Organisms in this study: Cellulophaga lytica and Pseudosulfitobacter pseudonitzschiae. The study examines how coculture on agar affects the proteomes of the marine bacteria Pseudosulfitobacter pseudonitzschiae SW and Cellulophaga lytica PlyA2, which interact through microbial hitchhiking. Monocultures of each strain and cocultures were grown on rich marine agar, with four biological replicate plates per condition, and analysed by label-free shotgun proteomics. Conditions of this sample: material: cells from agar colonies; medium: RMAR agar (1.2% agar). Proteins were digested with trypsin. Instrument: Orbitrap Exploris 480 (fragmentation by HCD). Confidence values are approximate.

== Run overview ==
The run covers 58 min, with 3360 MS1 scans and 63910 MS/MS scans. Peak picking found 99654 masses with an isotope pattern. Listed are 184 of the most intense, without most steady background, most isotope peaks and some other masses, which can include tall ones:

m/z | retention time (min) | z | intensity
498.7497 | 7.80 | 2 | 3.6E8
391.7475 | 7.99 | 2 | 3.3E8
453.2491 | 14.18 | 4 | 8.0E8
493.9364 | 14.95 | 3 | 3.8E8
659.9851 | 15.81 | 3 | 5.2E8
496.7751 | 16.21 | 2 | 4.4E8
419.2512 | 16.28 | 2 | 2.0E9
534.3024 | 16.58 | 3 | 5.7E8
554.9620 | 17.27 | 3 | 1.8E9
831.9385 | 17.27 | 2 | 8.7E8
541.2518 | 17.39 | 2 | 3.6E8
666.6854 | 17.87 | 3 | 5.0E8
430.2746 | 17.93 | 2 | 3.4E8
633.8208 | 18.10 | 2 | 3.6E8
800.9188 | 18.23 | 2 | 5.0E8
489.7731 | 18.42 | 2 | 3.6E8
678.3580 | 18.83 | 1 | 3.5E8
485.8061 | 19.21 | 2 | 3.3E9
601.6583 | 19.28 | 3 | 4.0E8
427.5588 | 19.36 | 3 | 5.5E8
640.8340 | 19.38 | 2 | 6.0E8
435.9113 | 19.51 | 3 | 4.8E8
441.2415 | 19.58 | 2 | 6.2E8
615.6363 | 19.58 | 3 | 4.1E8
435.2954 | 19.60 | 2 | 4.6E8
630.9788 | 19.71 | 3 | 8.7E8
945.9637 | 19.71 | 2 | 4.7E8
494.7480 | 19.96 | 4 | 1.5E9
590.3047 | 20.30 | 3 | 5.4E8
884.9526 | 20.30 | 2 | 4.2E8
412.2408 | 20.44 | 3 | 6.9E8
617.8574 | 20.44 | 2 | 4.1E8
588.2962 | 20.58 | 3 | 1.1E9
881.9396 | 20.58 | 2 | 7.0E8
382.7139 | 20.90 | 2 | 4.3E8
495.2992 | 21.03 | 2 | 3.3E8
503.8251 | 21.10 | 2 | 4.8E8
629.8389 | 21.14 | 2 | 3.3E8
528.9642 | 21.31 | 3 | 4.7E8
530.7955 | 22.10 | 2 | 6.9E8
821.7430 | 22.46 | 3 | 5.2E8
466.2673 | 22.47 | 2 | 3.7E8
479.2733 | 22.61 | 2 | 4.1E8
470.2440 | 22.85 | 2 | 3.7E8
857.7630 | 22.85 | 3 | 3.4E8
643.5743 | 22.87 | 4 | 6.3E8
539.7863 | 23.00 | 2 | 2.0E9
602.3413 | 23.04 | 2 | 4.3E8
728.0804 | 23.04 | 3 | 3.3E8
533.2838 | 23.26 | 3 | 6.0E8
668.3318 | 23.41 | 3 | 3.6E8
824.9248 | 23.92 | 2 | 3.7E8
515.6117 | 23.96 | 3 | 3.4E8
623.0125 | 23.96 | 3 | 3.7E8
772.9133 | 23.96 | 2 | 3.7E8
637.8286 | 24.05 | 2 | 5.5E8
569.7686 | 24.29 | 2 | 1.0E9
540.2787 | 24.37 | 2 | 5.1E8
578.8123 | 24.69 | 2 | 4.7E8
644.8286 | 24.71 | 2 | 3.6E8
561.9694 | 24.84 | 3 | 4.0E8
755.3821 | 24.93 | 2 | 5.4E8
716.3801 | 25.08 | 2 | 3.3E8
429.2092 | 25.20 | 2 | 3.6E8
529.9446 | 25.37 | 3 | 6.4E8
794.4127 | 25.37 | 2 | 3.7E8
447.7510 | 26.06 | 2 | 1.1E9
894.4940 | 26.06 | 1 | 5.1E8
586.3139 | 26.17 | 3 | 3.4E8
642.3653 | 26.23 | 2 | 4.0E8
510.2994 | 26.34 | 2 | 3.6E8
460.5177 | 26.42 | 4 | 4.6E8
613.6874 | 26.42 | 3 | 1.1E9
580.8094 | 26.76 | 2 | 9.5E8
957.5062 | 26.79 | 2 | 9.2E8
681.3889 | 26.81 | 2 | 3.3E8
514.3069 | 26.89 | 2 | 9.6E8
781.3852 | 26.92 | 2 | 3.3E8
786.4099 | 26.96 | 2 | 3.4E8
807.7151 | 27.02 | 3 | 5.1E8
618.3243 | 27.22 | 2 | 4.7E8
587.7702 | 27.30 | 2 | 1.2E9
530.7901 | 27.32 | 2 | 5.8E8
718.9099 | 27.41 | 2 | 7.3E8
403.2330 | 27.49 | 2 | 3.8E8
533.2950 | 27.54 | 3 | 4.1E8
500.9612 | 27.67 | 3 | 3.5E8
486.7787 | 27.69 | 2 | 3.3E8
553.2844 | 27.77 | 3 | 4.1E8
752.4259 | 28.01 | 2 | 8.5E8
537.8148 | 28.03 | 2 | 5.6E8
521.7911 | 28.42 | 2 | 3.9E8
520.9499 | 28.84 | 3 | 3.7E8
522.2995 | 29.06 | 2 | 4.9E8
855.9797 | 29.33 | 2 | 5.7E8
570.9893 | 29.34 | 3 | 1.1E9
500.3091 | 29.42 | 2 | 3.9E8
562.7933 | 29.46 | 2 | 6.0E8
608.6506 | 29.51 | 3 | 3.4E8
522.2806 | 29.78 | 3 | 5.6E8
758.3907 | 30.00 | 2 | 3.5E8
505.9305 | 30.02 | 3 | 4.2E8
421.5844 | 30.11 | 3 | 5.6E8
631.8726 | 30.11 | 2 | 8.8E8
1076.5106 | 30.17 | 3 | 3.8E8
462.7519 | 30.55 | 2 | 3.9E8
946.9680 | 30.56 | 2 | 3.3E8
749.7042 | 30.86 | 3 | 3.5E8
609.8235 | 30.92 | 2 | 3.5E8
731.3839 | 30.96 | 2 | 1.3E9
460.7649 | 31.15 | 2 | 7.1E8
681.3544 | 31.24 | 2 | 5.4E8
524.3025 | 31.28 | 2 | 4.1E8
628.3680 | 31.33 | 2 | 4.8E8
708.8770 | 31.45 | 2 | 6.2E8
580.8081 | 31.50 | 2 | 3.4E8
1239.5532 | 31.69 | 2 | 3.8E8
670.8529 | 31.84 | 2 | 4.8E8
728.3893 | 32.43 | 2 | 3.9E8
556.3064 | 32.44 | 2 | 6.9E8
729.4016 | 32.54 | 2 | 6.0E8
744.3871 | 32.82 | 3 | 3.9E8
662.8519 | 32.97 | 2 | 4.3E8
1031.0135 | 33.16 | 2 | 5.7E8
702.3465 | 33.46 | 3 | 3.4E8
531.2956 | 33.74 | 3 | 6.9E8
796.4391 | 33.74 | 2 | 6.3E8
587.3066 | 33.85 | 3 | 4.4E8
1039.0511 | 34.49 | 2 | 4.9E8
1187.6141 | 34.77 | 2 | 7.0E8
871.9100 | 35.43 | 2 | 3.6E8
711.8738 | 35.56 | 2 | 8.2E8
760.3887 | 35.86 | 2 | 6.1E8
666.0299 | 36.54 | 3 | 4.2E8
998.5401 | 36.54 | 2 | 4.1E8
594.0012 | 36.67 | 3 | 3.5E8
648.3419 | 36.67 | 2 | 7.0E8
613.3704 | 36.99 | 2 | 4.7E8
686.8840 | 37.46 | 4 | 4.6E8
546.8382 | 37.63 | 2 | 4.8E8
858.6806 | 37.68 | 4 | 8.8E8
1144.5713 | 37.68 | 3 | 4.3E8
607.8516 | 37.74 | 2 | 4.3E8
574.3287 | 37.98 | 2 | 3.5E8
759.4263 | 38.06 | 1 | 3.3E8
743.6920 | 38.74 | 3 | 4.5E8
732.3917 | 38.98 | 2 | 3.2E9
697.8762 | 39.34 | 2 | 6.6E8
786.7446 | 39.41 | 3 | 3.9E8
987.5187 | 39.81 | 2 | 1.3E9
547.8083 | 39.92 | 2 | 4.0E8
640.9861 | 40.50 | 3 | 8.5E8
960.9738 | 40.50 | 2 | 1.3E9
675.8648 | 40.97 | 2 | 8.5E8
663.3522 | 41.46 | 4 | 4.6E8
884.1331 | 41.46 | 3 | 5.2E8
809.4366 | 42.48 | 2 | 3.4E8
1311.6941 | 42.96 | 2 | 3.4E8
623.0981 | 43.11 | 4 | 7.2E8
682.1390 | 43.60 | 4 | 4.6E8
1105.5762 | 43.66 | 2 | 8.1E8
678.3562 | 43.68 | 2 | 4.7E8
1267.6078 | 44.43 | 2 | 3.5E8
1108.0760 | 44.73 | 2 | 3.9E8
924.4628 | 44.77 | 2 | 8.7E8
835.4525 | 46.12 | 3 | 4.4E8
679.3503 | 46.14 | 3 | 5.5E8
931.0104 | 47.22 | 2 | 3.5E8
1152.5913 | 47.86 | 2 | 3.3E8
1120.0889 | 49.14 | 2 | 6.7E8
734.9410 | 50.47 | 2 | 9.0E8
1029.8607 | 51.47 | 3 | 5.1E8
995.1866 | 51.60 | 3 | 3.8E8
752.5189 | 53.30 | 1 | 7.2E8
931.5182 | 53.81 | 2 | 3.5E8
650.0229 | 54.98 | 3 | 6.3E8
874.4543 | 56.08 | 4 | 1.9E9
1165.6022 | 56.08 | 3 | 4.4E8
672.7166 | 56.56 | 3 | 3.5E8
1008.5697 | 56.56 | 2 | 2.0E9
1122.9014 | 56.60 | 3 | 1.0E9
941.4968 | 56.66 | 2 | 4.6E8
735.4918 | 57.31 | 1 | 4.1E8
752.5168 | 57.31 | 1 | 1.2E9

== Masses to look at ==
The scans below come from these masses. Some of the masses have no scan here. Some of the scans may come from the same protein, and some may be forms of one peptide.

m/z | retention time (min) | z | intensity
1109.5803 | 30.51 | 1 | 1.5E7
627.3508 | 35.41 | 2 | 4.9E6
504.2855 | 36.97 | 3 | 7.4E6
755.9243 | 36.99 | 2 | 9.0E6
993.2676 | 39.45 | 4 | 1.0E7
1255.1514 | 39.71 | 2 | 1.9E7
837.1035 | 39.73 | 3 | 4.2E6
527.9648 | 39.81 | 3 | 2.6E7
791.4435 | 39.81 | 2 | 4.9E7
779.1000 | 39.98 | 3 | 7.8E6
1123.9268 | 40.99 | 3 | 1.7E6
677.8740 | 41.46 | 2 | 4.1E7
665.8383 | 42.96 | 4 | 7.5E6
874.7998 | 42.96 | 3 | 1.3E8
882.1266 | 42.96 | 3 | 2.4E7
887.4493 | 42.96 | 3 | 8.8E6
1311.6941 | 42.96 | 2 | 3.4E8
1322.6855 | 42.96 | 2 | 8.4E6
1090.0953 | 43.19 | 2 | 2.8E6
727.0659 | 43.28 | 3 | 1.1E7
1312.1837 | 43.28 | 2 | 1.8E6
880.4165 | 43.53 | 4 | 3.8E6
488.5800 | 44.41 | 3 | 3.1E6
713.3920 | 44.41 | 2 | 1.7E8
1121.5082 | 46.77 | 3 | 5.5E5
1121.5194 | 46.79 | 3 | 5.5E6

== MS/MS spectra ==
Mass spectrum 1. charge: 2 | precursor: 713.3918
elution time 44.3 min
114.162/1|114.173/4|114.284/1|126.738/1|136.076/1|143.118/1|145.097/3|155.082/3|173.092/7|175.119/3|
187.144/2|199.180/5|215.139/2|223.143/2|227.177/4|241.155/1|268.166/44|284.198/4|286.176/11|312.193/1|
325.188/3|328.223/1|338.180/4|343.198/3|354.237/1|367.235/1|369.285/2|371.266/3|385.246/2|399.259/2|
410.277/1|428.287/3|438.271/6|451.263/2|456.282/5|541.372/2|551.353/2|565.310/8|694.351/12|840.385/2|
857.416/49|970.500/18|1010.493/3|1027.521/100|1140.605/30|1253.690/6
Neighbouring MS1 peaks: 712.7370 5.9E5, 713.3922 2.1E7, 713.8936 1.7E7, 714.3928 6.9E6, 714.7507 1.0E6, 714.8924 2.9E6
Annotated peaks:
y(1)	175.119
y(2)	338.180
y(3)	451.263
y(4)	565.310
y(5)	694.351
y(6)	857.416
y(7)	970.500
y(8)	1027.521
y(9)	1140.605
y(10)	1253.690
b(2)	173.092
b(3)	286.176
b(4)	399.259
b(5)	456.282
y(6)-NH3	840.385
y(8)-NH3	1010.493
b(2)-H2O	155.082
b(3)-H2O	268.166
b(5)-H2O	438.271
b(6)-H2O	551.353
a(2)	145.097
a(4)	371.266
a(5)	428.287
TL-CO internal	187.144
LL-CO internal	199.180
TL internal	215.139
LL internal	227.177
LLG internal	284.198
TLL internal	328.223
TLLG internal	385.246
imm(Y)	136.076
ID: ATLLGIYENLYR 0.99
Source protein: RagB/SusD domain-containing protein (Celly_0666, F0RB99)

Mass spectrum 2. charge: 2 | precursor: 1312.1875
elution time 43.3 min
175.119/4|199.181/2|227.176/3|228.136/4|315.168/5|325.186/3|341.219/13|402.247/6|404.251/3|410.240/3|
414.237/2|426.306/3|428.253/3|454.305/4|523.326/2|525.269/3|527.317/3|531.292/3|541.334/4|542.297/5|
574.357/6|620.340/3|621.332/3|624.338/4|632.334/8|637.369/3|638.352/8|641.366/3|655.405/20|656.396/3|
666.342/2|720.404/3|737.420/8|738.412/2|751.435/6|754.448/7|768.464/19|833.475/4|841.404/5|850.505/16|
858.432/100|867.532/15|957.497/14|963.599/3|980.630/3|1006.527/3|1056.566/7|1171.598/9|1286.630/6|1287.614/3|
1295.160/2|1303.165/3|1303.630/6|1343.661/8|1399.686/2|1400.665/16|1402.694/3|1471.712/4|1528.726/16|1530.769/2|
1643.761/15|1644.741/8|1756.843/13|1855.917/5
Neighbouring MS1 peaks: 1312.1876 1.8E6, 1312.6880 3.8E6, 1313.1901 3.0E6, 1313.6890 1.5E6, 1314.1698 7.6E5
Annotated peaks:
y(1)	175.119
y(3)	402.247
y(4)	531.292
y(5)	632.334
y(7)	858.432
y(8)	957.497
y(9)	1056.566
y(10)	1171.598
y(11)	1286.630
y(12)	1343.661
y(13)	1400.665
y(14)	1471.712
y(15)	1528.726
y(16)	1643.761
y(17)	1756.843
y(18)	1855.917
b(2)	227.176
b(3)	341.219
b(4)	454.305
b(5)	541.334
b(7)	768.464
b(8)	867.532
b(9)	980.630
y(7)-NH3	841.404
b(5)-H2O	523.326
b(6)-H2O	637.369
b(6)-NH3	638.352
b(7)-NH3	751.435
b(8)-NH3	850.505
b(9)-NH3	963.599
a(2)	199.181
a(4)	426.306
p-H2O^2+	1303.165
IN internal	228.136
NLS internal	315.168
SNLV internal	414.237
INLS internal	428.253
ID: IINLSNLVIDGAGGN(deam)DVVPETENLR 0.99
Source protein: RagB/SusD domain-containing protein (Celly_0666, F0RB99)

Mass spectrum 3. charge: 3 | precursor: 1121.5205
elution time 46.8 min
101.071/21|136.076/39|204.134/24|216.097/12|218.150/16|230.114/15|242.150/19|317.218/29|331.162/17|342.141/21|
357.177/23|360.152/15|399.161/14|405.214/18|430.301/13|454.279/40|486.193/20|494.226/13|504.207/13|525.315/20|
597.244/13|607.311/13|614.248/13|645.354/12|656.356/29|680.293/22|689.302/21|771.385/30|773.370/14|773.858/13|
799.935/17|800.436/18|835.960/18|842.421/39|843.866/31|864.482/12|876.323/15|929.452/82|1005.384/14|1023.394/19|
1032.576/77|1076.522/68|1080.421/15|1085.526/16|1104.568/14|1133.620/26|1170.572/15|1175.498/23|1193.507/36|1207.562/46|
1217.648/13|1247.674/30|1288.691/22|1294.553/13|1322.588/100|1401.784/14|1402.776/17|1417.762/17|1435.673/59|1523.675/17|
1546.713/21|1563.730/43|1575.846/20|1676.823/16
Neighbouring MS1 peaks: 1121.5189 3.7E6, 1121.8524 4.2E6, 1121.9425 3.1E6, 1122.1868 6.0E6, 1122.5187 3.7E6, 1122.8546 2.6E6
Annotated peaks:
y(2)	204.134
y(3)	317.218
y(4)	454.279
y(5)	525.315
y(6)	656.356
y(7)	771.385
y(8)	842.421
y(9)	929.452
y(10)	1076.522
y(11)	1207.562
y(12)	1322.588
y(13)	1435.673
y(14)	1563.730
y(15)	1676.823
y(19)^2+	1085.526
y(21)^2+	1170.572
b(5)	360.152
b(7)	504.207
b(11)	1023.394
b(12)	1080.421
b(13)	1193.507
b(14)	1294.553
b(16)	1523.675
y(14)-NH3	1546.713
y(14)-H2O^2+	773.370
y(14)-NH3^2+	773.858
b(5)-H2O	342.141
b(6)-H2O	399.161
b(7)-H2O	486.193
b(8)-H2O	614.248
b(11)-H2O	1005.384
b(13)-H2O	1175.498
SQ internal	216.097
TQ internal	230.114
IQ internal	242.150
TTQ internal	331.162
QLD internal	357.177
QYI internal	405.214
TTQY internal	494.226
imm(Q)	101.071
imm(Y)	136.076
ID: GSGGTGSQEDFGITTQYIQLDMFSADMAHLGK 0.99
Source protein: RagB/SusD domain-containing protein (Celly_0666, F0RB99)

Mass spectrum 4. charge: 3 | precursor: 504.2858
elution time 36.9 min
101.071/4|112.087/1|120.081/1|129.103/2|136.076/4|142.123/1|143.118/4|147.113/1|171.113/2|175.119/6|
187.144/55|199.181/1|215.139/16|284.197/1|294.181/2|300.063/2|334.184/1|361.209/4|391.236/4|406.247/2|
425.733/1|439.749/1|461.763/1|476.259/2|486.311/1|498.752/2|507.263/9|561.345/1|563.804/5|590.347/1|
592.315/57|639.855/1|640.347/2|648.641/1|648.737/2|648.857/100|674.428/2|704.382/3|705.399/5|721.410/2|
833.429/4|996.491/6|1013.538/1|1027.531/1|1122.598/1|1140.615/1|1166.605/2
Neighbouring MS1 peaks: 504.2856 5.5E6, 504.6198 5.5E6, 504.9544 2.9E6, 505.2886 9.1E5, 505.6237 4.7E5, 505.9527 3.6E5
Annotated peaks:
y(1)	175.119
y(5)	721.410
y(5)^2+	361.209
y(6)^2+	425.733
y(7)^2+	507.263
y(8)^2+	563.804
y(9)^2+	592.315
y(10)^2+	648.857
y(11)^2+	705.399
b(2)	215.139
y(4)-NH3	590.347
y(5)-NH3	704.382
y(6)-NH3	833.429
y(7)-NH3	996.491
y(7)-NH3^2+	498.752
y(9)-NH3	1166.605
y(10)-H2O^2+	639.855
y(10)-NH3^2+	640.347
a(2)	187.144
LG-CO internal	143.118
LG internal	171.113
LLG internal	284.197
imm(R-NH3)	112.087
imm(Y)	136.076
ID: TLLGIYENLYRR 0.99
Source protein: RagB/SusD domain-containing protein (Celly_0666, F0RB99)

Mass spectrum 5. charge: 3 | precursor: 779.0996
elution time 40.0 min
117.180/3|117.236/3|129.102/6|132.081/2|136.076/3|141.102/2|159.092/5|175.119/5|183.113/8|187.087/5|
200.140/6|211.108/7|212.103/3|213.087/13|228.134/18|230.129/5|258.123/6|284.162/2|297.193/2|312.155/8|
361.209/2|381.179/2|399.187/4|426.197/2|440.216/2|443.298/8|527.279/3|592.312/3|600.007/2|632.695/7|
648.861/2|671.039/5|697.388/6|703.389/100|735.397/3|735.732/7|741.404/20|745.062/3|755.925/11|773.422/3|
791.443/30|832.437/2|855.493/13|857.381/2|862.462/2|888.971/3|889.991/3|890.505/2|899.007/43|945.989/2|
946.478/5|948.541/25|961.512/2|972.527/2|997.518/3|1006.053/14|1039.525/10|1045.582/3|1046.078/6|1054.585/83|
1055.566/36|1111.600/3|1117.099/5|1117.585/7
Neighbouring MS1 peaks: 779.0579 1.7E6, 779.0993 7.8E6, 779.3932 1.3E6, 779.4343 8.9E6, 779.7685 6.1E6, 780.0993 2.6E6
Against scan 4, the neutral mass is about 824.44 Da heavier. Shared peaks include that scan's y(1), y(5)^2+, y(9)^2+ and y(10)^2+.
Annotated peaks:
y(1)	175.119
y(5)^2+	361.209
y(9)^2+	592.312
y(10)^2+	648.861
y(12)^2+	755.925
y(13)^2+	791.443
y(14)^2+	855.493
y(15)^2+	899.007
y(16)^2+	948.541
y(17)^2+	1006.053
y(17)^3+	671.039
y(18)^2+	1054.585
y(18)^3+	703.389
y(19)^2+	1111.600
y(19)^3+	741.404
b(2)	228.134
b(4)	440.216
y(6)-H2O	832.437
y(15)-H2O^2+	889.991
y(18)-H2O^2+	1045.582
y(18)-NH3^2+	1046.078
b(2)-NH3	211.108
a(2)	200.140
a(3)	297.193
p-NH3^3+	773.422
NP internal	212.103
PD internal	213.087
PDV internal	312.155
PDVS internal	399.187
NPDV internal	426.197
imm(Y)	136.076
ID: INPDVSKATLLGIYENLYRR 0.99
Source protein: RagB/SusD domain-containing protein (Celly_0666, F0RB99)

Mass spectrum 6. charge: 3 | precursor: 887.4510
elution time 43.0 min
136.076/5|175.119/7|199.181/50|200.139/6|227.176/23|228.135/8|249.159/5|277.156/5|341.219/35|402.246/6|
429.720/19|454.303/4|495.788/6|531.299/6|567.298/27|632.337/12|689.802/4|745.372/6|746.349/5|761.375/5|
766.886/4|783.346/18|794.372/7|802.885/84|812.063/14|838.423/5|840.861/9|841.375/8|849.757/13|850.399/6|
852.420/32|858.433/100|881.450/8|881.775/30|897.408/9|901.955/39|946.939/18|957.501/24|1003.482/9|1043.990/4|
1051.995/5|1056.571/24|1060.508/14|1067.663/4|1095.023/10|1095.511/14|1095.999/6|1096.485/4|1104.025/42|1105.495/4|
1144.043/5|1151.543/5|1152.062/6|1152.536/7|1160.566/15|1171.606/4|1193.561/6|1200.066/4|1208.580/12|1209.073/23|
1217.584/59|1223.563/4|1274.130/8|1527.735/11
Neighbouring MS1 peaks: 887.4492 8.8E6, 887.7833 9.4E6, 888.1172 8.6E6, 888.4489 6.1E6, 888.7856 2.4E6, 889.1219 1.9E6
Relative to scan 2, the neutral mass is about 36.97 Da heavier. The peaks in common include that scan's b(4), y(1), y(3), y(5), y(7), y(8), y(9) and y(10).
Annotated peaks:
y(1)	175.119
y(3)	402.246
y(5)	632.337
y(6)	761.375
y(7)	858.433
y(7)^2+	429.720
y(8)	957.501
y(9)	1056.571
y(10)	1171.606
y(15)	1527.735
y(16)^2+	840.861
y(17)^2+	897.408
y(18)^2+	946.939
y(19)^2+	1003.482
y(20)^2+	1060.508
y(21)^2+	1104.025
y(22)^2+	1160.566
y(23)^2+	1217.584
y(23)^3+	812.063
y(24)^2+	1274.130
y(24)^3+	849.757
b(2)	227.176
b(3)	341.219
b(4)	454.303
y(20)-NH3^2+	1051.995
y(21)-H2O^2+	1095.023
y(21)-NH3^2+	1095.511
y(23)-H2O^2+	1208.580
y(23)-NH3^2+	1209.073
a(2)	199.181
p-H2O^3+	881.450
p-NH3^3+	881.775
IN-CO internal	200.139
IN internal	228.135
ID: IINLSNLVIDGAGGNDVVPETENLR and a potassium ion in place of a proton (+37.956 Da), position not fixed by the fragments 0.90
Source protein: RagB/SusD domain-containing protein (Celly_0666, F0RB99)

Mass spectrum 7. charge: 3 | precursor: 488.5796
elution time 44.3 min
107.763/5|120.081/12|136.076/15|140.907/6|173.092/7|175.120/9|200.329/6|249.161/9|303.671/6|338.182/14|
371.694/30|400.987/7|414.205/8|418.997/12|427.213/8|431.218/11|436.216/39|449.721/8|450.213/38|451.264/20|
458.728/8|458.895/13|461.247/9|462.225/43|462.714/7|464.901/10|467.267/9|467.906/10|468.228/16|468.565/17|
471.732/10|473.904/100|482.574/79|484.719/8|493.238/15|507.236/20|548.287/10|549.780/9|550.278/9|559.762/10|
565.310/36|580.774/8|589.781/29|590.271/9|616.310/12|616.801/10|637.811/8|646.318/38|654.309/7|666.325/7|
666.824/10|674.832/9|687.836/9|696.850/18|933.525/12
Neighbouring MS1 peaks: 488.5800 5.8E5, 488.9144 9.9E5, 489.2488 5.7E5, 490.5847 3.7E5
Against scan 1, the neutral mass is about 37.95 Da heavier. Recurring here: that scan's b(2), y(1), y(2), y(3) and y(4).
Annotated peaks:
y(1)	175.120
y(2)	338.182
y(3)	451.264
y(4)	565.310
y(9)^2+	589.781
y(10)^2+	646.318
y(10)^3+	431.218
y(11)^2+	696.850
y(11)^3+	464.901
b(2)	173.092
y(4)-NH3	548.287
y(9)-H2O^2+	580.774
y(10)-NH3^2+	637.811
y(11)-H2O^2+	687.836
p-H2O^3+	482.574
imm(Y)	136.076
ID: ATLLGIYENLYR with a calcium ion in place of two protons (+37.947 Da); the site is not settled 0.90
Source protein: RagB/SusD domain-containing protein (Celly_0666, F0RB99)

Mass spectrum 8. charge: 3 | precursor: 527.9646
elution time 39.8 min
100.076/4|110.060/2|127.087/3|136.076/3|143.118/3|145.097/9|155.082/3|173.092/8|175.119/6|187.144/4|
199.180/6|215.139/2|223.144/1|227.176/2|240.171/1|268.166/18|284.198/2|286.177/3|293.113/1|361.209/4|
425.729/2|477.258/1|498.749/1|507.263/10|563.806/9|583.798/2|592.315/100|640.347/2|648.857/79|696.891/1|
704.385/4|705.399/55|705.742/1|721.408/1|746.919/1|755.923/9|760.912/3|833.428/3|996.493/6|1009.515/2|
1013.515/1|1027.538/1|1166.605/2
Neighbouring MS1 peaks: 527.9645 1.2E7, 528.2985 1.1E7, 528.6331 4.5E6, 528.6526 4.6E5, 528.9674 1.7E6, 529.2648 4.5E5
Relative to scan 4, this peptide measures about 71.04 Da heavier. Recurring here: that scan's y(5), y(5)^2+, y(6)^2+, y(7)^2+, y(8)^2+, y(9)^2+, y(10)^2+ and y(11)^2+. Shifted by that mass: scan 4's b(2) to 286.177 (b(3) here).
Annotated peaks:
y(1)	175.119
y(5)	721.408
y(5)^2+	361.209
y(6)^2+	425.729
y(7)	1013.515
y(7)^2+	507.263
y(8)^2+	563.806
y(9)^2+	592.315
y(10)^2+	648.857
y(11)^2+	705.399
y(12)^2+	755.923
b(2)	173.092
b(3)	286.177
b(12)^2+	704.385
y(3)-NH3	477.258
y(6)-NH3	833.428
y(7)-NH3	996.493
y(7)-NH3^2+	498.749
y(9)-NH3	1166.605
y(9)-NH3^2+	583.798
y(10)-NH3^2+	640.347
y(11)-NH3^2+	696.891
y(12)-H2O^2+	746.919
b(2)-H2O	155.082
b(3)-H2O	268.166
a(2)	145.097
TL-CO internal	187.144
LL-CO internal	199.180
TL internal	215.139
LL internal	227.176
LLG internal	284.198
YE internal	293.113
imm(Y)	136.076
ID: ATLLGIYENLYRR 0.99
Source protein: RagB/SusD domain-containing protein (Celly_0666, F0RB99)

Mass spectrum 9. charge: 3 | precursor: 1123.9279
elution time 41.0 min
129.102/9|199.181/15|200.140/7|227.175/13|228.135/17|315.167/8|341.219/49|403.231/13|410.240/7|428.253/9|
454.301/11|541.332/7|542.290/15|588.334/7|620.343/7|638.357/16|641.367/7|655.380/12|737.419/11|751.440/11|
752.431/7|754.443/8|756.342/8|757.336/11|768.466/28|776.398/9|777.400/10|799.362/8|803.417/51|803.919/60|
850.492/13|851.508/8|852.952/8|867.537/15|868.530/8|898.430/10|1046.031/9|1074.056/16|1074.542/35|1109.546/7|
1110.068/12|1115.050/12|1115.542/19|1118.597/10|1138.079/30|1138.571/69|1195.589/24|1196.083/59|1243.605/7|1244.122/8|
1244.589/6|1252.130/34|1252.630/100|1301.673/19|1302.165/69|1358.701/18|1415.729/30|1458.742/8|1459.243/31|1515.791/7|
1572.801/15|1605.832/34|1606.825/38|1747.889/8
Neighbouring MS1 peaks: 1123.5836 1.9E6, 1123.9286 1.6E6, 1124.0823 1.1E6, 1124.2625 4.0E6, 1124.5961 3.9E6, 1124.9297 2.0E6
Against scan 6, the neutral mass is about 709.43 Da heavier. Shared peaks include that scan's b(2), b(3) and b(4). Moved by the same mass, divided by the ion's charge: that scan's y(16)^2+ to 1195.589 (y(23)^2+ here), y(17)^2+ to 1252.130 (y(24)^2+ here), y(18)^2+ to 1301.673 (y(25)^2+ here), y(21)^2+ to 1458.742 (y(28)^2+ here).
Annotated peaks:
y(4)	403.231
y(14)	1605.832
y(14)^2+	803.417
y(15)^2+	852.952
y(20)^2+	1074.056
y(21)^2+	1109.546
y(22)^2+	1138.079
y(23)^2+	1195.589
y(24)^2+	1252.130
y(25)^2+	1301.673
y(28)^2+	1458.742
b(2)	227.175
b(3)	341.219
b(4)	454.301
b(5)	541.332
b(6)	655.380
b(7)	768.466
b(8)	867.537
y(1)-H2O	129.102
y(2)-H2O	200.140
y(24)-NH3^2+	1243.605
b(6)-NH3	638.357
b(7)-NH3	751.440
b(8)-NH3	850.492
a(2)	199.181
NLS internal	315.167
INLS internal	428.253
y(14)^2+ M+1	803.919
y(22)^2+ M+1	1138.571
y(23)^2+ M+1	1196.083
y(24)^2+ M+1	1252.630
y(14) M+1	1606.825
ID: IINLSNLVIDGAGGNDVVPETENLRYTVGQAK 0.90
Source protein: RagB/SusD domain-containing protein (Celly_0666, F0RB99)

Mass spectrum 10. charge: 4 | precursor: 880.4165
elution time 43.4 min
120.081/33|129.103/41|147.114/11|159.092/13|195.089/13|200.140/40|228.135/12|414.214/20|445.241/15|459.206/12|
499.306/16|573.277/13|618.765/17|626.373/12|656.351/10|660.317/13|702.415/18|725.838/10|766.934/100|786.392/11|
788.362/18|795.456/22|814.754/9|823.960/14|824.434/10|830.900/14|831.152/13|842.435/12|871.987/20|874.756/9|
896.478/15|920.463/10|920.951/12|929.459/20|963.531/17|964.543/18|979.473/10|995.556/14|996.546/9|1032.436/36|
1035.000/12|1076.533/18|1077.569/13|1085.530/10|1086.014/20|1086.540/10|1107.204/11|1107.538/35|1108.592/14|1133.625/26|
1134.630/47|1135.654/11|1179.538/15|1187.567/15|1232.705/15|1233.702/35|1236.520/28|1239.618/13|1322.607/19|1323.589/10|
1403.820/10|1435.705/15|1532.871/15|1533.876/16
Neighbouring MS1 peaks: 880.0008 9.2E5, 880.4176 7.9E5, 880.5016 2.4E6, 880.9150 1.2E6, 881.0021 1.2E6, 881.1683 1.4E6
Compared with scan 3, the neutral mass is about 156.10 Da heavier. The peaks in common include that scan's y(6), y(8), y(9), y(10), y(12), y(13) and y(19)^2+. Shifted by that mass: scan 3's b(7) to 660.317 (b(8) here), b(12) to 1236.520 (b(13) here).
Annotated peaks:
y(1)	147.114
y(6)	656.351
y(8)	842.435
y(9)	929.459
y(10)	1076.533
y(12)	1322.607
y(13)	1435.705
y(16)^2+	920.463
y(18)^2+	1035.000
y(19)^2+	1085.530
b(7)	573.277
b(8)	660.317
b(9)	788.362
b(10)^2+	459.206
b(11)	1032.436
b(13)	1236.520
b(13)^2+	618.765
b(15)^2+	725.838
y(1)-H2O	129.103
imm(F)	120.081
ID: RGSGGTGSQEDFGITTQYIQLDMFSADMAHLGK 0.90
Source protein: RagB/SusD domain-containing protein (Celly_0666, F0RB99)
Probable second peptide in the scan: IGWGIVGLGNIADKFAK/2 at m/z 880.00, with b(4) 414.214, b(6) 626.373, y(9) 963.531, y(12) 1232.705

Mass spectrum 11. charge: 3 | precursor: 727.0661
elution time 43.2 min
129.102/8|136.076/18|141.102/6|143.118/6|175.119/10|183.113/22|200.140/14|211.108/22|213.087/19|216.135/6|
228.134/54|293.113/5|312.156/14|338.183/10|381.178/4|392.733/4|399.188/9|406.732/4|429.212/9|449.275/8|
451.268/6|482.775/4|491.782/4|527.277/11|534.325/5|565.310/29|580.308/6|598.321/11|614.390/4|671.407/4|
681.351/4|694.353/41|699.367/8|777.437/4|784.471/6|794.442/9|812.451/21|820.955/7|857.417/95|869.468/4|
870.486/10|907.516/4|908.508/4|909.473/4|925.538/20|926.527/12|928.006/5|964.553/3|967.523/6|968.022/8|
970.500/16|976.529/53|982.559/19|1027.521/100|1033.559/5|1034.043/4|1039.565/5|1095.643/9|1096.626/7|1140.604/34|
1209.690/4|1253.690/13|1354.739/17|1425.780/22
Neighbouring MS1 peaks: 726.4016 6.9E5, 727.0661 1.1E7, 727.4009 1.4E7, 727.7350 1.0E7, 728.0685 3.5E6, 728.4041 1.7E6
Relative to scan 5, this peptide measures about 156.10 Da lighter. Shared peaks include scan 5's b(2) and y(1). Shifted by that mass, divided by the ion's charge: that scan's y(14)^2+ to 777.437 (y(13)^2+ here), y(15)^2+ to 820.955 (y(14)^2+ here), y(16)^2+ to 870.486 (y(15)^2+ here), y(17)^2+ to 928.006 (y(16)^2+ here), y(18)^2+ to 976.529 (y(17)^2+ here).
Annotated peaks:
y(1)	175.119
y(2)	338.183
y(3)	451.268
y(4)	565.310
y(5)	694.353
y(6)	857.417
y(6)^2+	429.212
y(7)	970.500
y(8)	1027.521
y(9)	1140.604
y(10)	1253.690
y(11)	1354.739
y(12)	1425.780
y(13)^2+	777.437
y(14)^2+	820.955
y(15)^2+	870.486
y(16)^2+	928.006
y(17)^2+	976.529
y(18)^2+	1033.559
b(2)	228.134
b(12)	1209.690
y(17)-H2O^2+	967.523
y(17)-NH3^2+	968.022
b(2)-NH3	211.108
b(9)-NH3	909.473
a(2)	200.140
PD internal	213.087
SK internal	216.135
YE internal	293.113
PDV internal	312.156
PDVS internal	399.188
PDVSKA internal	598.321
imm(Y)	136.076
ID: INPDVSKATLLGIYENLYR 0.99
Source protein: RagB/SusD domain-containing protein (Celly_0666, F0RB99)

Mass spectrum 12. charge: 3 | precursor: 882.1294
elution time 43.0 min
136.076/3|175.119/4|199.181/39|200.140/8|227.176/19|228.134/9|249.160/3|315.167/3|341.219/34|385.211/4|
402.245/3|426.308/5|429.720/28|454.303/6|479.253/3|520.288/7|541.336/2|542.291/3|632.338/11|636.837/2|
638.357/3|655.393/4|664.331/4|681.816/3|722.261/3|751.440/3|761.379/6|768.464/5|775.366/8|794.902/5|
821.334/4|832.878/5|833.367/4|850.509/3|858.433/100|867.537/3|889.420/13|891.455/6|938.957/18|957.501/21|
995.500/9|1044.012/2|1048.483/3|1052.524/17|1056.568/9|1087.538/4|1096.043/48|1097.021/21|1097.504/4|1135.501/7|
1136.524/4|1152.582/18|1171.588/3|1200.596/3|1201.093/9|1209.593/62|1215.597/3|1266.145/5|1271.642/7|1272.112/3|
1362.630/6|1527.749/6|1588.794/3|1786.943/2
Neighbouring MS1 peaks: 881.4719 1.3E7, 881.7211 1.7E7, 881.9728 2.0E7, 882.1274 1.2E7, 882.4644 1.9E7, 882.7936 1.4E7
Against scan 6, this peptide measures about 15.96 Da lighter. Recurring here: that scan's y(5), y(6), y(7), y(7)^2+, y(8), y(9), y(10) and y(15). Shifted by that mass, divided by the ion's charge: scan 6's y(16)^2+ to 832.878, y(17)^2+ to 889.420, y(18)^2+ to 938.957, y(19)^2+ to 995.500, y(20)^2+ to 1052.524.
Annotated peaks:
y(1)	175.119
y(3)	402.245
y(5)	632.338
y(6)	761.379
y(7)	858.433
y(7)^2+	429.720
y(8)	957.501
y(8)^2+	479.253
y(9)	1056.568
y(10)	1171.588
y(15)	1527.749
y(16)^2+	832.878
y(17)^2+	889.420
y(18)^2+	938.957
y(19)^2+	995.500
y(20)^2+	1052.524
y(21)^2+	1096.043
y(22)^2+	1152.582
y(23)^2+	1209.593
y(24)^2+	1266.145
b(2)	227.176
b(3)	341.219
b(4)	454.303
b(5)	541.336
b(7)	768.464
b(8)	867.537
b(16)	1588.794
b(18)	1786.943
y(20)-NH3^2+	1044.012
y(23)-H2O^2+	1200.596
y(23)-NH3^2+	1201.093
b(6)-NH3	638.357
b(7)-NH3	751.440
b(8)-NH3	850.509
a(2)	199.181
a(4)	426.308
IN-CO internal	200.140
IN internal	228.134
NLS internal	315.167
ID: IINLSNLVIDGAGGNDVVPETENLR, carrying a sodium ion in place of a proton (+21.982 Da) at an undetermined site 0.90
Source protein: RagB/SusD domain-containing protein (Celly_0666, F0RB99)

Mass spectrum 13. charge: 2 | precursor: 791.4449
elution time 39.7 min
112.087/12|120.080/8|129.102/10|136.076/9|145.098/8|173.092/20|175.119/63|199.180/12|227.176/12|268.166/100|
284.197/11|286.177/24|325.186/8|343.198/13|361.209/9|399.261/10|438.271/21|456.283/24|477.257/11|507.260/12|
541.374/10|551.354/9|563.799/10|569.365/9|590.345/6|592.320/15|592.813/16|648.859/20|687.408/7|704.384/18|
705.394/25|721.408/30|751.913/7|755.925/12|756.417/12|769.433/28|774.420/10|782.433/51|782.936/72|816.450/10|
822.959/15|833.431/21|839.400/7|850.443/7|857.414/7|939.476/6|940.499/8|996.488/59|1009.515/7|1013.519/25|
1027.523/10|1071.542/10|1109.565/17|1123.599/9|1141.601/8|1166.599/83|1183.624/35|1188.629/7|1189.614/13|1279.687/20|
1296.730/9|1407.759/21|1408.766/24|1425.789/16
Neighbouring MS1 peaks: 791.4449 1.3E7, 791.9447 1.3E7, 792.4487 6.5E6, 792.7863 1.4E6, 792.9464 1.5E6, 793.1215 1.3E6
Same neutral mass as scan 8, at another charge and at about the same time. Shared peaks include scan 8's y(5), y(7), y(7)^2+, y(8)^2+, y(9)^2+, y(10)^2+, y(11)^2+ and y(12)^2+.
Annotated peaks:
y(1)	175.119
y(5)	721.408
y(6)	850.443
y(7)	1013.519
y(7)^2+	507.260
y(8)^2+	563.799
y(9)	1183.624
y(9)^2+	592.320
y(10)^2+	648.859
y(11)^2+	705.394
y(12)^2+	755.925
b(2)	173.092
b(3)	286.177
b(4)	399.261
b(5)	456.283
b(6)	569.365
b(12)	1407.759
b(12)^2+	704.384
y(3)-NH3	477.257
y(4)-NH3	590.345
y(6)-NH3	833.431
y(7)-NH3	996.488
y(8)-NH3	1109.565
y(9)-NH3	1166.599
y(10)-NH3	1279.687
b(3)-H2O	268.166
b(5)-H2O	438.271
b(6)-H2O	551.354
a(2)	145.098
a(6)	541.374
p-H2O^2+	782.433
p-NH3^2+	782.936
LL-CO internal	199.180
LL internal	227.176
LLG internal	284.197
imm(R-NH3)	112.087
imm(Y)	136.076
b(12) M+1	1408.766
ID: ATLLGIYENLYRR 0.99
Source protein: RagB/SusD domain-containing protein (Celly_0666, F0RB99)

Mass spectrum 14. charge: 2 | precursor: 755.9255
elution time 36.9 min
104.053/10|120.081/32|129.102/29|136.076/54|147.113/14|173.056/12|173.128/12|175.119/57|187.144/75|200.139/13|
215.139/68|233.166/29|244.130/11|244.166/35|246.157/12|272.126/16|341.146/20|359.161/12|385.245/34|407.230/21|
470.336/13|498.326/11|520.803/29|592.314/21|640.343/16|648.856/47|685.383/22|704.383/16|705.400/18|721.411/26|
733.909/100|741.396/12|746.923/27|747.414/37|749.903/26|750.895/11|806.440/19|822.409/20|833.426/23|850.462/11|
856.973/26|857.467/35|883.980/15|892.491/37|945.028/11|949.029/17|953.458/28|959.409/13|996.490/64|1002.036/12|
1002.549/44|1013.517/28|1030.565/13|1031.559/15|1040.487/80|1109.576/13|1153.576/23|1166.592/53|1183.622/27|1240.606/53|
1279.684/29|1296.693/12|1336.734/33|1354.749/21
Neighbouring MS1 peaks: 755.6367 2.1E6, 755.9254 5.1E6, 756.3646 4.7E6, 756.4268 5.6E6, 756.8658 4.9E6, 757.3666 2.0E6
Same neutral mass as scan 4, in a different charge state and at about the same time. Shared peaks include that scan's b(2), y(1), y(5), y(9)^2+, y(10)^2+ and y(11)^2+.
Annotated peaks:
y(1)	175.119
y(5)	721.411
y(6)	850.462
y(7)	1013.517
y(9)	1183.622
y(9)^2+	592.314
y(10)^2+	648.856
y(11)^2+	705.400
b(2)	215.139
b(4)	385.245
b(5)	498.326
b(11)	1336.734
y(5)-NH3	704.383
y(6)-NH3	833.426
y(7)-NH3	996.490
y(8)-NH3	1109.576
y(9)-NH3	1166.592
y(10)-NH3	1279.684
y(10)-NH3^2+	640.343
a(2)	187.144
a(5)	470.336
p-H2O^2+	746.923
p-NH3^2+	747.414
imm(Y)	136.076
ID: TLLGIYENLYRR 0.99
Source protein: RagB/SusD domain-containing protein (Celly_0666, F0RB99)

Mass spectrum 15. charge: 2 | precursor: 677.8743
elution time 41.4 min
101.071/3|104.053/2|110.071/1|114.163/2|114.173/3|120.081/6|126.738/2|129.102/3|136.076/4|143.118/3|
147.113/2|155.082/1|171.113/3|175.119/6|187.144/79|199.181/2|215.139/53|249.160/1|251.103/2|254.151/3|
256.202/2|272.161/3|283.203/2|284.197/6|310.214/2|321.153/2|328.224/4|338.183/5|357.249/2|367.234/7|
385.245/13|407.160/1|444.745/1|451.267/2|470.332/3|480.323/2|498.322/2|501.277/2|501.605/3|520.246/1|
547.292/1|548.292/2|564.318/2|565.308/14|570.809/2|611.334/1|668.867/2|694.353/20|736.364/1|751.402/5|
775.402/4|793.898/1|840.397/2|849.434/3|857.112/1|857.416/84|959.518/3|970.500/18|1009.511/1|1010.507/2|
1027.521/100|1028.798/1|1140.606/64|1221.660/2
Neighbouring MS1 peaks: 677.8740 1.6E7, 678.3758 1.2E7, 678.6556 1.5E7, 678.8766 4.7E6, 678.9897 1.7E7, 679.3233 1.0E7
Against scan 1, the neutral mass is about 71.04 Da lighter. Shared peaks include that scan's y(2), y(3), y(4), y(5), y(6), y(7), y(8) and y(9). Shifted by that mass: that scan's b(3) to 215.139 (b(2) here), b(4) to 328.224 (b(3) here), b(5) to 385.245 (b(4) here).
Annotated peaks:
y(1)	175.119
y(2)	338.183
y(3)	451.267
y(4)	565.308
y(5)	694.353
y(6)	857.416
y(7)	970.500
y(8)	1027.521
y(9)	1140.606
y(9)^2+	570.809
b(2)	215.139
b(3)	328.224
b(4)	385.245
y(2)-NH3	321.153
y(6)-NH3	840.397
y(8)-H2O	1009.511
b(3)-H2O	310.214
b(4)-H2O	367.234
b(5)-H2O	480.323
a(2)	187.144
a(4)	357.249
p-H2O^2+	668.867
LG-CO internal	143.118
LG internal	171.113
LLG internal	284.197
YEN internal	407.160
imm(Y)	136.076
ID: TLLGIYENLYR 0.99
Source protein: RagB/SusD domain-containing protein (Celly_0666, F0RB99)

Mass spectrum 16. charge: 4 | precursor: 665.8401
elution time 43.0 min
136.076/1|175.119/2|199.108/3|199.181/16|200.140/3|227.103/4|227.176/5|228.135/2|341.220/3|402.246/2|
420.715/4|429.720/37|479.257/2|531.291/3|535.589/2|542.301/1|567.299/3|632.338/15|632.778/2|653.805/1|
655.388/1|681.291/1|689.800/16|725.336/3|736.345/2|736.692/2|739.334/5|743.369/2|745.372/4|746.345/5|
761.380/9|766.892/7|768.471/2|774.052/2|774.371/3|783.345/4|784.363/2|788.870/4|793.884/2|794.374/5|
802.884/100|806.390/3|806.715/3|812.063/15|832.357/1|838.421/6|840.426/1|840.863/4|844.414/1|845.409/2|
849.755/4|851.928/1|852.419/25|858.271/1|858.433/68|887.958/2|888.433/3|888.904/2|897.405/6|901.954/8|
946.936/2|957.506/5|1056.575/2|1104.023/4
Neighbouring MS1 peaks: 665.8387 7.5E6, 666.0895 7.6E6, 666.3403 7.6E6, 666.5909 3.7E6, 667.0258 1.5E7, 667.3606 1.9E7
The same neutral mass as scan 6, in a different charge state and at about the same time. A modification may sit on another residue here, which would move the fragments between the two sites. Recurring here: that scan's y(7), y(7)^2+, y(8), y(9), y(16)^2+, y(17)^2+, y(18)^2+ and y(21)^2+.
Annotated peaks:
y(1)	175.119
y(3)	402.246
y(4)	531.291
y(5)	632.338
y(6)	761.380
y(7)	858.433
y(7)^2+	429.720
y(8)	957.506
y(8)^2+	479.257
y(9)	1056.575
y(15)^2+	783.345
y(16)^2+	840.863
y(17)^2+	897.405
y(18)^2+	946.936
y(21)^2+	1104.023
b(2)	227.176
b(3)	341.220
b(6)	655.388
b(7)	768.471
y(6)-H2O	743.369
y(7)-H2O	840.426
y(7)-H2O^2+	420.715
y(16)-NH3^2+	832.357
y(17)-NH3^2+	888.904
a(2)	199.181
PE-CO internal	199.108
IN-CO internal	200.140
PE internal	227.103
IN internal	228.135
ID: IINLSNLVIDGAGGNDVVPETENLR, carrying a potassium ion in place of a proton (+37.956 Da) at an undetermined site 0.90
Source protein: RagB/SusD domain-containing protein (Celly_0666, F0RB99)

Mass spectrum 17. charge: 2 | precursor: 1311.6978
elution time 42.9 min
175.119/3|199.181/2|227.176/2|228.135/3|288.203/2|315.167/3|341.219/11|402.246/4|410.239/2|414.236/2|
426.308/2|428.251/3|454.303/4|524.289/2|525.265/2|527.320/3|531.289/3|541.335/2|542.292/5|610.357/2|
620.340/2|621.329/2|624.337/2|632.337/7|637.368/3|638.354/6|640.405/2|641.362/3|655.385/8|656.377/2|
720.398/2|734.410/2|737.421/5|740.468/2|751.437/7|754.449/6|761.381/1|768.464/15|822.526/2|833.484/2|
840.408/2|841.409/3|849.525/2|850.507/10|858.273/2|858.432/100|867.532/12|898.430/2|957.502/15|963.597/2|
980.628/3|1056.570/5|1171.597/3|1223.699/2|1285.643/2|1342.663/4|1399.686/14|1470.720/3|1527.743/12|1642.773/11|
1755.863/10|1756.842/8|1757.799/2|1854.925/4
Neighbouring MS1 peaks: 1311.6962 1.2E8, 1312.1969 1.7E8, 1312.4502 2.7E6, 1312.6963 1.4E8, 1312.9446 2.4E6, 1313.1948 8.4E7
Relative to scan 2, this peptide measures about 0.98 Da lighter. Shared peaks include scan 2's y(1), y(3), y(4), y(5), y(7), y(8), y(9) and y(10). Moved by the same mass: that scan's y(11) to 1285.643, y(12) to 1342.663, y(13) to 1399.686, y(14) to 1470.720, y(15) to 1527.743.
Annotated peaks:
y(1)	175.119
y(2)	288.203
y(3)	402.246
y(4)	531.289
y(5)	632.337
y(6)	761.381
y(7)	858.432
y(8)	957.502
y(9)	1056.570
y(10)	1171.597
y(11)	1285.643
y(12)	1342.663
y(13)	1399.686
y(14)	1470.720
y(15)	1527.743
y(16)	1642.773
y(17)	1755.863
y(18)	1854.925
b(2)	227.176
b(3)	341.219
b(4)	454.303
b(5)	541.335
b(6)	655.385
b(7)	768.464
b(8)	867.532
b(12)	1223.699
y(7)-NH3	841.409
b(6)-H2O	637.368
b(6)-NH3	638.354
b(7)-NH3	751.437
b(8)-H2O	849.525
b(8)-NH3	850.507
b(9)-NH3	963.597
a(2)	199.181
a(4)	426.308
a(7)	740.468
IN internal	228.135
NLS internal	315.167
SNLV internal	414.236
INLS internal	428.251
ID: IINLSNLVIDGAGGNDVVPETENLR 0.99
Source protein: RagB/SusD domain-containing protein (Celly_0666, F0RB99)

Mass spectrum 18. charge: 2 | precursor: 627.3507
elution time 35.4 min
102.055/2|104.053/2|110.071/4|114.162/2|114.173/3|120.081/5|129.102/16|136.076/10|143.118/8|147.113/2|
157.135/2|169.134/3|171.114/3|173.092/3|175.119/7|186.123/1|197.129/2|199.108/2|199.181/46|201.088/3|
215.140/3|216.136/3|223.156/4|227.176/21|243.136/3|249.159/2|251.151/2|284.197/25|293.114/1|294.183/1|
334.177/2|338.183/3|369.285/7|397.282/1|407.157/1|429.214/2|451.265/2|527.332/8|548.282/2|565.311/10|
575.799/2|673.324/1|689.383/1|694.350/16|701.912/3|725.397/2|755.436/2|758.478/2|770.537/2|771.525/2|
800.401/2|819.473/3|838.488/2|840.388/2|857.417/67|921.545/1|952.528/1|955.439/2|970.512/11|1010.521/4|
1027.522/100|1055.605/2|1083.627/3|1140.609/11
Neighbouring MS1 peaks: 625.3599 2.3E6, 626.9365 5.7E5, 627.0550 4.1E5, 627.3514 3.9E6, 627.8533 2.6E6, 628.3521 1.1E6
Relative to scan 15, the neutral mass is about 101.05 Da lighter. Shared peaks include scan 15's y(1), y(2), y(3), y(4), y(5), y(6), y(8) and y(9). Moved by the same mass: scan 15's b(3) to 227.176 (b(2) here), b(4) to 284.197 (b(3) here).
Annotated peaks:
y(1)	175.119
y(2)	338.183
y(3)	451.265
y(4)	565.311
y(5)	694.350
y(6)	857.417
y(6)^2+	429.214
y(8)	1027.522
y(9)	1140.609
b(2)	227.176
b(3)	284.197
b(4)	397.282
b(6)	689.383
y(4)-NH3	548.282
y(6)-NH3	840.388
a(2)	199.181
a(4)	369.285
LG-CO internal	143.118
LG internal	171.114
YE internal	293.114
GIY internal	334.177
YEN internal	407.157
imm(E)	102.055
imm(Y)	136.076
ID: LLGIYENLYR 0.99
Source protein: RagB/SusD domain-containing protein (Celly_0666, F0RB99)

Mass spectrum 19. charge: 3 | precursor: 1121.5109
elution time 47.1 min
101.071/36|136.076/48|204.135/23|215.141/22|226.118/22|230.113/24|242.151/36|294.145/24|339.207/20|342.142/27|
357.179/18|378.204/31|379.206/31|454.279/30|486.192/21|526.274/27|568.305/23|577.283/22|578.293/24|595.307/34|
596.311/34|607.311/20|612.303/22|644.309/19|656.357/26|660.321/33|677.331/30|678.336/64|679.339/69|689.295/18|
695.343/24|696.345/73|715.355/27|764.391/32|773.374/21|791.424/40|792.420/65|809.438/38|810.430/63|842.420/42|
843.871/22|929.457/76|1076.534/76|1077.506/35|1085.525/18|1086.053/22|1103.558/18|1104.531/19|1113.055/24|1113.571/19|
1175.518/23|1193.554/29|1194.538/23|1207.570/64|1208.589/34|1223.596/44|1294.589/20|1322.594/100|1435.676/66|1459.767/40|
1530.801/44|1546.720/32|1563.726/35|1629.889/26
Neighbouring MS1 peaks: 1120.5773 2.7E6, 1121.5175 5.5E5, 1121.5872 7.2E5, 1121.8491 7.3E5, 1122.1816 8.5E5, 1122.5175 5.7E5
The same precursor as scan 3 and at about the same time. Shared peaks include that scan's y(8), y(9), y(10), y(11), y(12), y(13), y(14) and y(19)^2+.
Annotated peaks:
y(2)	204.135
y(4)	454.279
y(6)	656.357
y(8)	842.420
y(9)	929.457
y(10)	1076.534
y(11)	1207.570
y(12)	1322.594
y(13)	1435.676
y(14)	1563.726
y(19)^2+	1085.525
y(14)-NH3	1546.720
y(14)-H2O^2+	773.374
b(5)-H2O	342.142
b(7)-H2O	486.192
QLD internal	357.179
imm(Q)	101.071
imm(Y)	136.076
ID: GSGGTGSQEDFGITTQYIQLDMFSADMAHLGK 0.90
Source protein: RagB/SusD domain-containing protein (Celly_0666, F0RB99)

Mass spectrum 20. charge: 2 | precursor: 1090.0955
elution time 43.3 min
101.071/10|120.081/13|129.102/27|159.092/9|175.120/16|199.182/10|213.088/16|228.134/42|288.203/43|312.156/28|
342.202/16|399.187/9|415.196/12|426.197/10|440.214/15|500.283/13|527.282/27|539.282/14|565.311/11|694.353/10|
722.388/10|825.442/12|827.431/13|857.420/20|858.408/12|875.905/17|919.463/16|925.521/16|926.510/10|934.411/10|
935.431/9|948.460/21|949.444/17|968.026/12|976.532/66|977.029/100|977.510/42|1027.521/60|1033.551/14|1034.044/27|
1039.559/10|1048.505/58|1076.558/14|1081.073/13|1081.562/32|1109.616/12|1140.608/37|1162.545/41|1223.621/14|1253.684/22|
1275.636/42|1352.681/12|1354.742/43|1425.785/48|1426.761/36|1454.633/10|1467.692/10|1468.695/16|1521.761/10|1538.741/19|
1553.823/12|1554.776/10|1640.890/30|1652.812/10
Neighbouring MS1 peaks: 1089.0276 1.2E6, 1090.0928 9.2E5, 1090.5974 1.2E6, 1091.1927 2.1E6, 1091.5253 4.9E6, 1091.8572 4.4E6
Same neutral mass as scan 11, at another charge and at about the same time. Recurring here: that scan's y(6), y(8), y(9), y(10), y(11), y(12), y(17)^2+ and y(18)^2+.
Annotated peaks:
y(1)	175.120
y(4)	565.311
y(5)	694.353
y(6)	857.420
y(8)	1027.521
y(9)	1140.608
y(10)	1253.684
y(11)	1354.742
y(12)	1425.785
y(14)	1640.890
y(17)^2+	976.532
y(18)^2+	1033.551
b(2)	228.134
b(4)	440.214
b(5)	539.282
b(8)	825.442
b(9)	926.510
y(17)-NH3^2+	968.026
p-H2O^2+	1081.073
p-NH3^2+	1081.562
PDV internal	312.156
PDVS internal	399.187
NPDV internal	426.197
PDVSK internal	527.282
y(17)^2+ M+1	977.029
y(18)^2+ M+1	1034.044
ID: INPDVSKATLLGIYENLYR 0.99
Source protein: RagB/SusD domain-containing protein (Celly_0666, F0RB99)
Probable second peptide in the scan: IIDWLADEFKSEESIDLR/2 at m/z 1090.05, with y(2) 288.203, b(3) 342.202, b(7) 827.431, y(8) 948.460, y(9) 1076.558, y(10) 1223.621, y(12) 1467.692, y(13) 1538.741

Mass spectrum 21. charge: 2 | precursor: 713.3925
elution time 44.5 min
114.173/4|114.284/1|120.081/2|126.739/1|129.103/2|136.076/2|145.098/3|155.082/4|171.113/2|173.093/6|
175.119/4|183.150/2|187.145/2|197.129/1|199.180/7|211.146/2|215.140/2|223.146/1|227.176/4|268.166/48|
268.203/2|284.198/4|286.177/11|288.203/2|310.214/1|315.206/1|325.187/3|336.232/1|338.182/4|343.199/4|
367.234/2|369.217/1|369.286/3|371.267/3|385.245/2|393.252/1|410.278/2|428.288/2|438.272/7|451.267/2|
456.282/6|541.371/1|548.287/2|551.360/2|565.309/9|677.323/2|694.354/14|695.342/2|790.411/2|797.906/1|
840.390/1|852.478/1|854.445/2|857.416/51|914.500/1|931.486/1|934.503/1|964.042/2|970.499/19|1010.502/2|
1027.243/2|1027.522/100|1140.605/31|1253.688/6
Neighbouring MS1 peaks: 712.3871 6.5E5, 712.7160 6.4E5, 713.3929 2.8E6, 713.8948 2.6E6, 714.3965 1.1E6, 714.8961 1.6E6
The same precursor as scan 1 and at about the same time. Recurring here: that scan's y(3), y(4), y(5), y(6), y(7), y(8), y(9) and y(10).
Annotated peaks:
y(1)	175.119
y(2)	338.182
y(3)	451.267
y(4)	565.309
y(5)	694.354
y(6)	857.416
y(7)	970.499
y(8)	1027.522
y(9)	1140.605
y(10)	1253.688
b(2)	173.093
b(3)	286.177
b(5)	456.282
y(4)-NH3	548.287
y(5)-NH3	677.323
y(6)-NH3	840.390
y(8)-NH3	1010.502
b(2)-H2O	155.082
b(3)-H2O	268.166
b(5)-H2O	438.272
b(6)-H2O	551.360
a(2)	145.098
a(5)	428.288
LG internal	171.113
TL-CO internal	187.145
TL-H2O internal	197.129
LL-CO internal	199.180
TL internal	215.140
LL internal	227.176
LLG internal	284.198
TLLG internal	385.245
imm(Y)	136.076
ID: ATLLGIYENLYR 0.99
Source protein: RagB/SusD domain-containing protein (Celly_0666, F0RB99)

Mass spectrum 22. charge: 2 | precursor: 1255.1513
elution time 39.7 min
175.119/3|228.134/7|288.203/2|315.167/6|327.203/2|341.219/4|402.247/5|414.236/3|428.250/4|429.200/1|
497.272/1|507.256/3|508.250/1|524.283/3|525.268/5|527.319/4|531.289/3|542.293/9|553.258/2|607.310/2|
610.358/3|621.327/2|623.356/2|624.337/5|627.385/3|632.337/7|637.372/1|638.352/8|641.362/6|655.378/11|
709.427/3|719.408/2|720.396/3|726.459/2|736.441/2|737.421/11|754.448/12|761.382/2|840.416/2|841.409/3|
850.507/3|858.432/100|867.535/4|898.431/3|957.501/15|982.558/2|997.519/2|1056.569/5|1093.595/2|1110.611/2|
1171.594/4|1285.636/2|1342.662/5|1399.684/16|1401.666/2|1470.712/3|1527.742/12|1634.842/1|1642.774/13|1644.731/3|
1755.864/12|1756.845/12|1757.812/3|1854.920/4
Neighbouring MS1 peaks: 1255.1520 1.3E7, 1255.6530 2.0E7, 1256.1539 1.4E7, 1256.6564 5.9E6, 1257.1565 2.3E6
Compared with scan 17, the neutral mass is about 113.09 Da lighter. Recurring here: that scan's y(11), y(12), y(13), y(14), y(15), y(16), y(17) and y(18). Moved by the same mass: scan 17's b(4) to 341.219 (b(3) here), b(5) to 428.250 (b(4) here), b(6) to 542.293 (b(5) here), b(7) to 655.378 (b(6) here), b(8) to 754.448 (b(7) here).
Annotated peaks:
y(1)	175.119
y(2)	288.203
y(3)	402.247
y(4)	531.289
y(5)	632.337
y(6)	761.382
y(7)	858.432
y(8)	957.501
y(9)	1056.569
y(10)	1171.594
y(11)	1285.636
y(12)	1342.662
y(13)	1399.684
y(14)	1470.712
y(15)	1527.742
y(16)	1642.774
y(17)	1755.864
y(18)	1854.920
b(2)	228.134
b(3)	341.219
b(4)	428.250
b(5)	542.293
b(6)	655.378
b(7)	754.448
b(8)	867.535
b(9)	982.558
b(11)	1110.611
y(7)-H2O	840.416
y(7)-NH3	841.409
b(5)-H2O	524.283
b(5)-NH3	525.268
b(6)-H2O	637.372
b(6)-NH3	638.352
b(7)-H2O	736.441
b(7)-NH3	737.421
b(8)-NH3	850.507
b(11)-NH3	1093.595
b(17)-NH3	1634.842
a(6)	627.385
NLS internal	315.167
NLV internal	327.203
SNLV internal	414.236
ID: INLSNLVIDGAGGNDVVPETENLR 0.99
Source protein: RagB/SusD domain-containing protein (Celly_0666, F0RB99)

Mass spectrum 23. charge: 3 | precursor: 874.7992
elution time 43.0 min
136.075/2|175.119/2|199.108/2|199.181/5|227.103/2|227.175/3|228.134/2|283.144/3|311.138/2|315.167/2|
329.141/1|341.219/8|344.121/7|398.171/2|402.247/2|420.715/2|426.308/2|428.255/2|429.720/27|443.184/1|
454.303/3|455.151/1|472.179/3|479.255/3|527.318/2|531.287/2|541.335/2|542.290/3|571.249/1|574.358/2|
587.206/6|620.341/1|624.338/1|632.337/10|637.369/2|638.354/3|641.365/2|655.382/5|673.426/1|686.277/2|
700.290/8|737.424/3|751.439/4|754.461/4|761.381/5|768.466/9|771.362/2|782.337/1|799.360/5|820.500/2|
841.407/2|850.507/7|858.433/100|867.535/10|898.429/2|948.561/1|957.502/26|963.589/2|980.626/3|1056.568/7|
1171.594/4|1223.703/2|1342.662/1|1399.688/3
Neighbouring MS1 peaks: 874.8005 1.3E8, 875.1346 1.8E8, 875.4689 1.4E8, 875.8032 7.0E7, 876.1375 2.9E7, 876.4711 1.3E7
Same neutral mass as scan 17, in a different charge state and at about the same time. The peaks in common include scan 17's y(5), y(6), y(7), y(8), y(9), y(10), y(12) and y(13).
Annotated peaks:
y(1)	175.119
y(3)	402.247
y(4)	531.287
y(5)	632.337
y(6)	761.381
y(7)	858.433
y(7)^2+	429.720
y(8)	957.502
y(8)^2+	479.255
y(9)	1056.568
y(10)	1171.594
y(12)	1342.662
y(13)	1399.688
b(2)	227.175
b(3)	341.219
b(4)	454.303
b(5)	541.335
b(6)	655.382
b(7)	768.466
b(8)	867.535
b(12)	1223.703
y(7)-NH3	841.407
y(7)-H2O^2+	420.715
b(6)-H2O	637.369
b(6)-NH3	638.354
b(7)-NH3	751.439
b(8)-NH3	850.507
b(9)-NH3	963.589
a(2)	199.181
a(4)	426.308
PE-CO internal	199.108
PE internal	227.103
IN internal	228.134
NLS internal	315.167
GGND internal	344.121
ID: IINLSNLVIDGAGGNDVVPETENLR 0.99
Source protein: RagB/SusD domain-containing protein (Celly_0666, F0RB99)

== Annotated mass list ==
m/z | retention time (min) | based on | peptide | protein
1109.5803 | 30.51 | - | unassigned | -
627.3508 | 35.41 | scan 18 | LLGIYENLYR | RagB/SusD domain-containing protein (F0RB99)
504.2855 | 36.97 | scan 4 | TLLGIYENLYRR | RagB/SusD domain-containing protein (F0RB99)
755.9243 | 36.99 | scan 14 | TLLGIYENLYRR | RagB/SusD domain-containing protein (F0RB99)
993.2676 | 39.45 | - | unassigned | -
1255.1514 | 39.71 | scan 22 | INLSNLVIDGAGGNDVVPETENLR | RagB/SusD domain-containing protein (F0RB99)
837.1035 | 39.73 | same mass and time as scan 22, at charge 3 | INLSNLVIDGAGGNDVVPETENLR | RagB/SusD domain-containing protein (F0RB99)
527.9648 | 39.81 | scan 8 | ATLLGIYENLYRR | RagB/SusD domain-containing protein (F0RB99)
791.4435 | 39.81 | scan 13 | ATLLGIYENLYRR | RagB/SusD domain-containing protein (F0RB99)
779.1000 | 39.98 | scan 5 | INPDVSKATLLGIYENLYRR | RagB/SusD domain-containing protein (F0RB99)
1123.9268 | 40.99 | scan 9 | IINLSNLVIDGAGGNDVVPETENLRYTVGQAK | RagB/SusD domain-containing protein (F0RB99)
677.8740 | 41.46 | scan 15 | TLLGIYENLYR | RagB/SusD domain-containing protein (F0RB99)
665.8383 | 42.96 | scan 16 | IINLSNLVIDGAGGNDVVPETENLR with a potassium ion in place of a proton (+37.956 Da) (unlocalised) | RagB/SusD domain-containing protein (F0RB99)
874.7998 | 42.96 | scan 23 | IINLSNLVIDGAGGNDVVPETENLR | RagB/SusD domain-containing protein (F0RB99)
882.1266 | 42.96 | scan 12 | IINLSNLVIDGAGGNDVVPETENLR and a sodium ion in place of a proton (+21.982 Da), position not fixed by the fragments | RagB/SusD domain-containing protein (F0RB99)
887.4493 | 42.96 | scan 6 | IINLSNLVIDGAGGNDVVPETENLR, carrying a potassium ion in place of a proton (+37.956 Da) at an undetermined site | RagB/SusD domain-containing protein (F0RB99)
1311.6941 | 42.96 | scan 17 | IINLSNLVIDGAGGNDVVPETENLR | RagB/SusD domain-containing protein (F0RB99)
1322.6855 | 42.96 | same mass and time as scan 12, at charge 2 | IINLSNLVIDGAGGNDVVPETENLR with a sodium ion in place of a proton (+21.982 Da); the site is not settled | RagB/SusD domain-containing protein (F0RB99)
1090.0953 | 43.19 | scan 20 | INPDVSKATLLGIYENLYR | RagB/SusD domain-containing protein (F0RB99)
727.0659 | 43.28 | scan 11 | INPDVSKATLLGIYENLYR | RagB/SusD domain-containing protein (F0RB99)
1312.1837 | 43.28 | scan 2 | IINLSNLVIDGAGGN(deam)DVVPETENLR | RagB/SusD domain-containing protein (F0RB99)
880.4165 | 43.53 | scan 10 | RGSGGTGSQEDFGITTQYIQLDMFSADMAHLGK | RagB/SusD domain-containing protein (F0RB99)
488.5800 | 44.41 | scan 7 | ATLLGIYENLYR with a calcium ion in place of two protons (+37.947 Da) (unlocalised) | RagB/SusD domain-containing protein (F0RB99)
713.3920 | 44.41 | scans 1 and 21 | ATLLGIYENLYR | RagB/SusD domain-containing protein (F0RB99)
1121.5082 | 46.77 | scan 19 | GSGGTGSQEDFGITTQYIQLDMFSADMAHLGK | RagB/SusD domain-containing protein (F0RB99)
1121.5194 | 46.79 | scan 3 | GSGGTGSQEDFGITTQYIQLDMFSADMAHLGK | RagB/SusD domain-containing protein (F0RB99)

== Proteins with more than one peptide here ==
- Scans 1, 2, 3, 4, 5, 6, 7, 8, 9, 10, 11, 12, 13, 14, 15, 16, 17, 18, 19, 20, 21, 22 and 23: 12 peptides of RagB/SusD domain-containing protein (Celly_0666, F0RB99). These scans cover residues 43-94 and 126-157 of its 504 residues.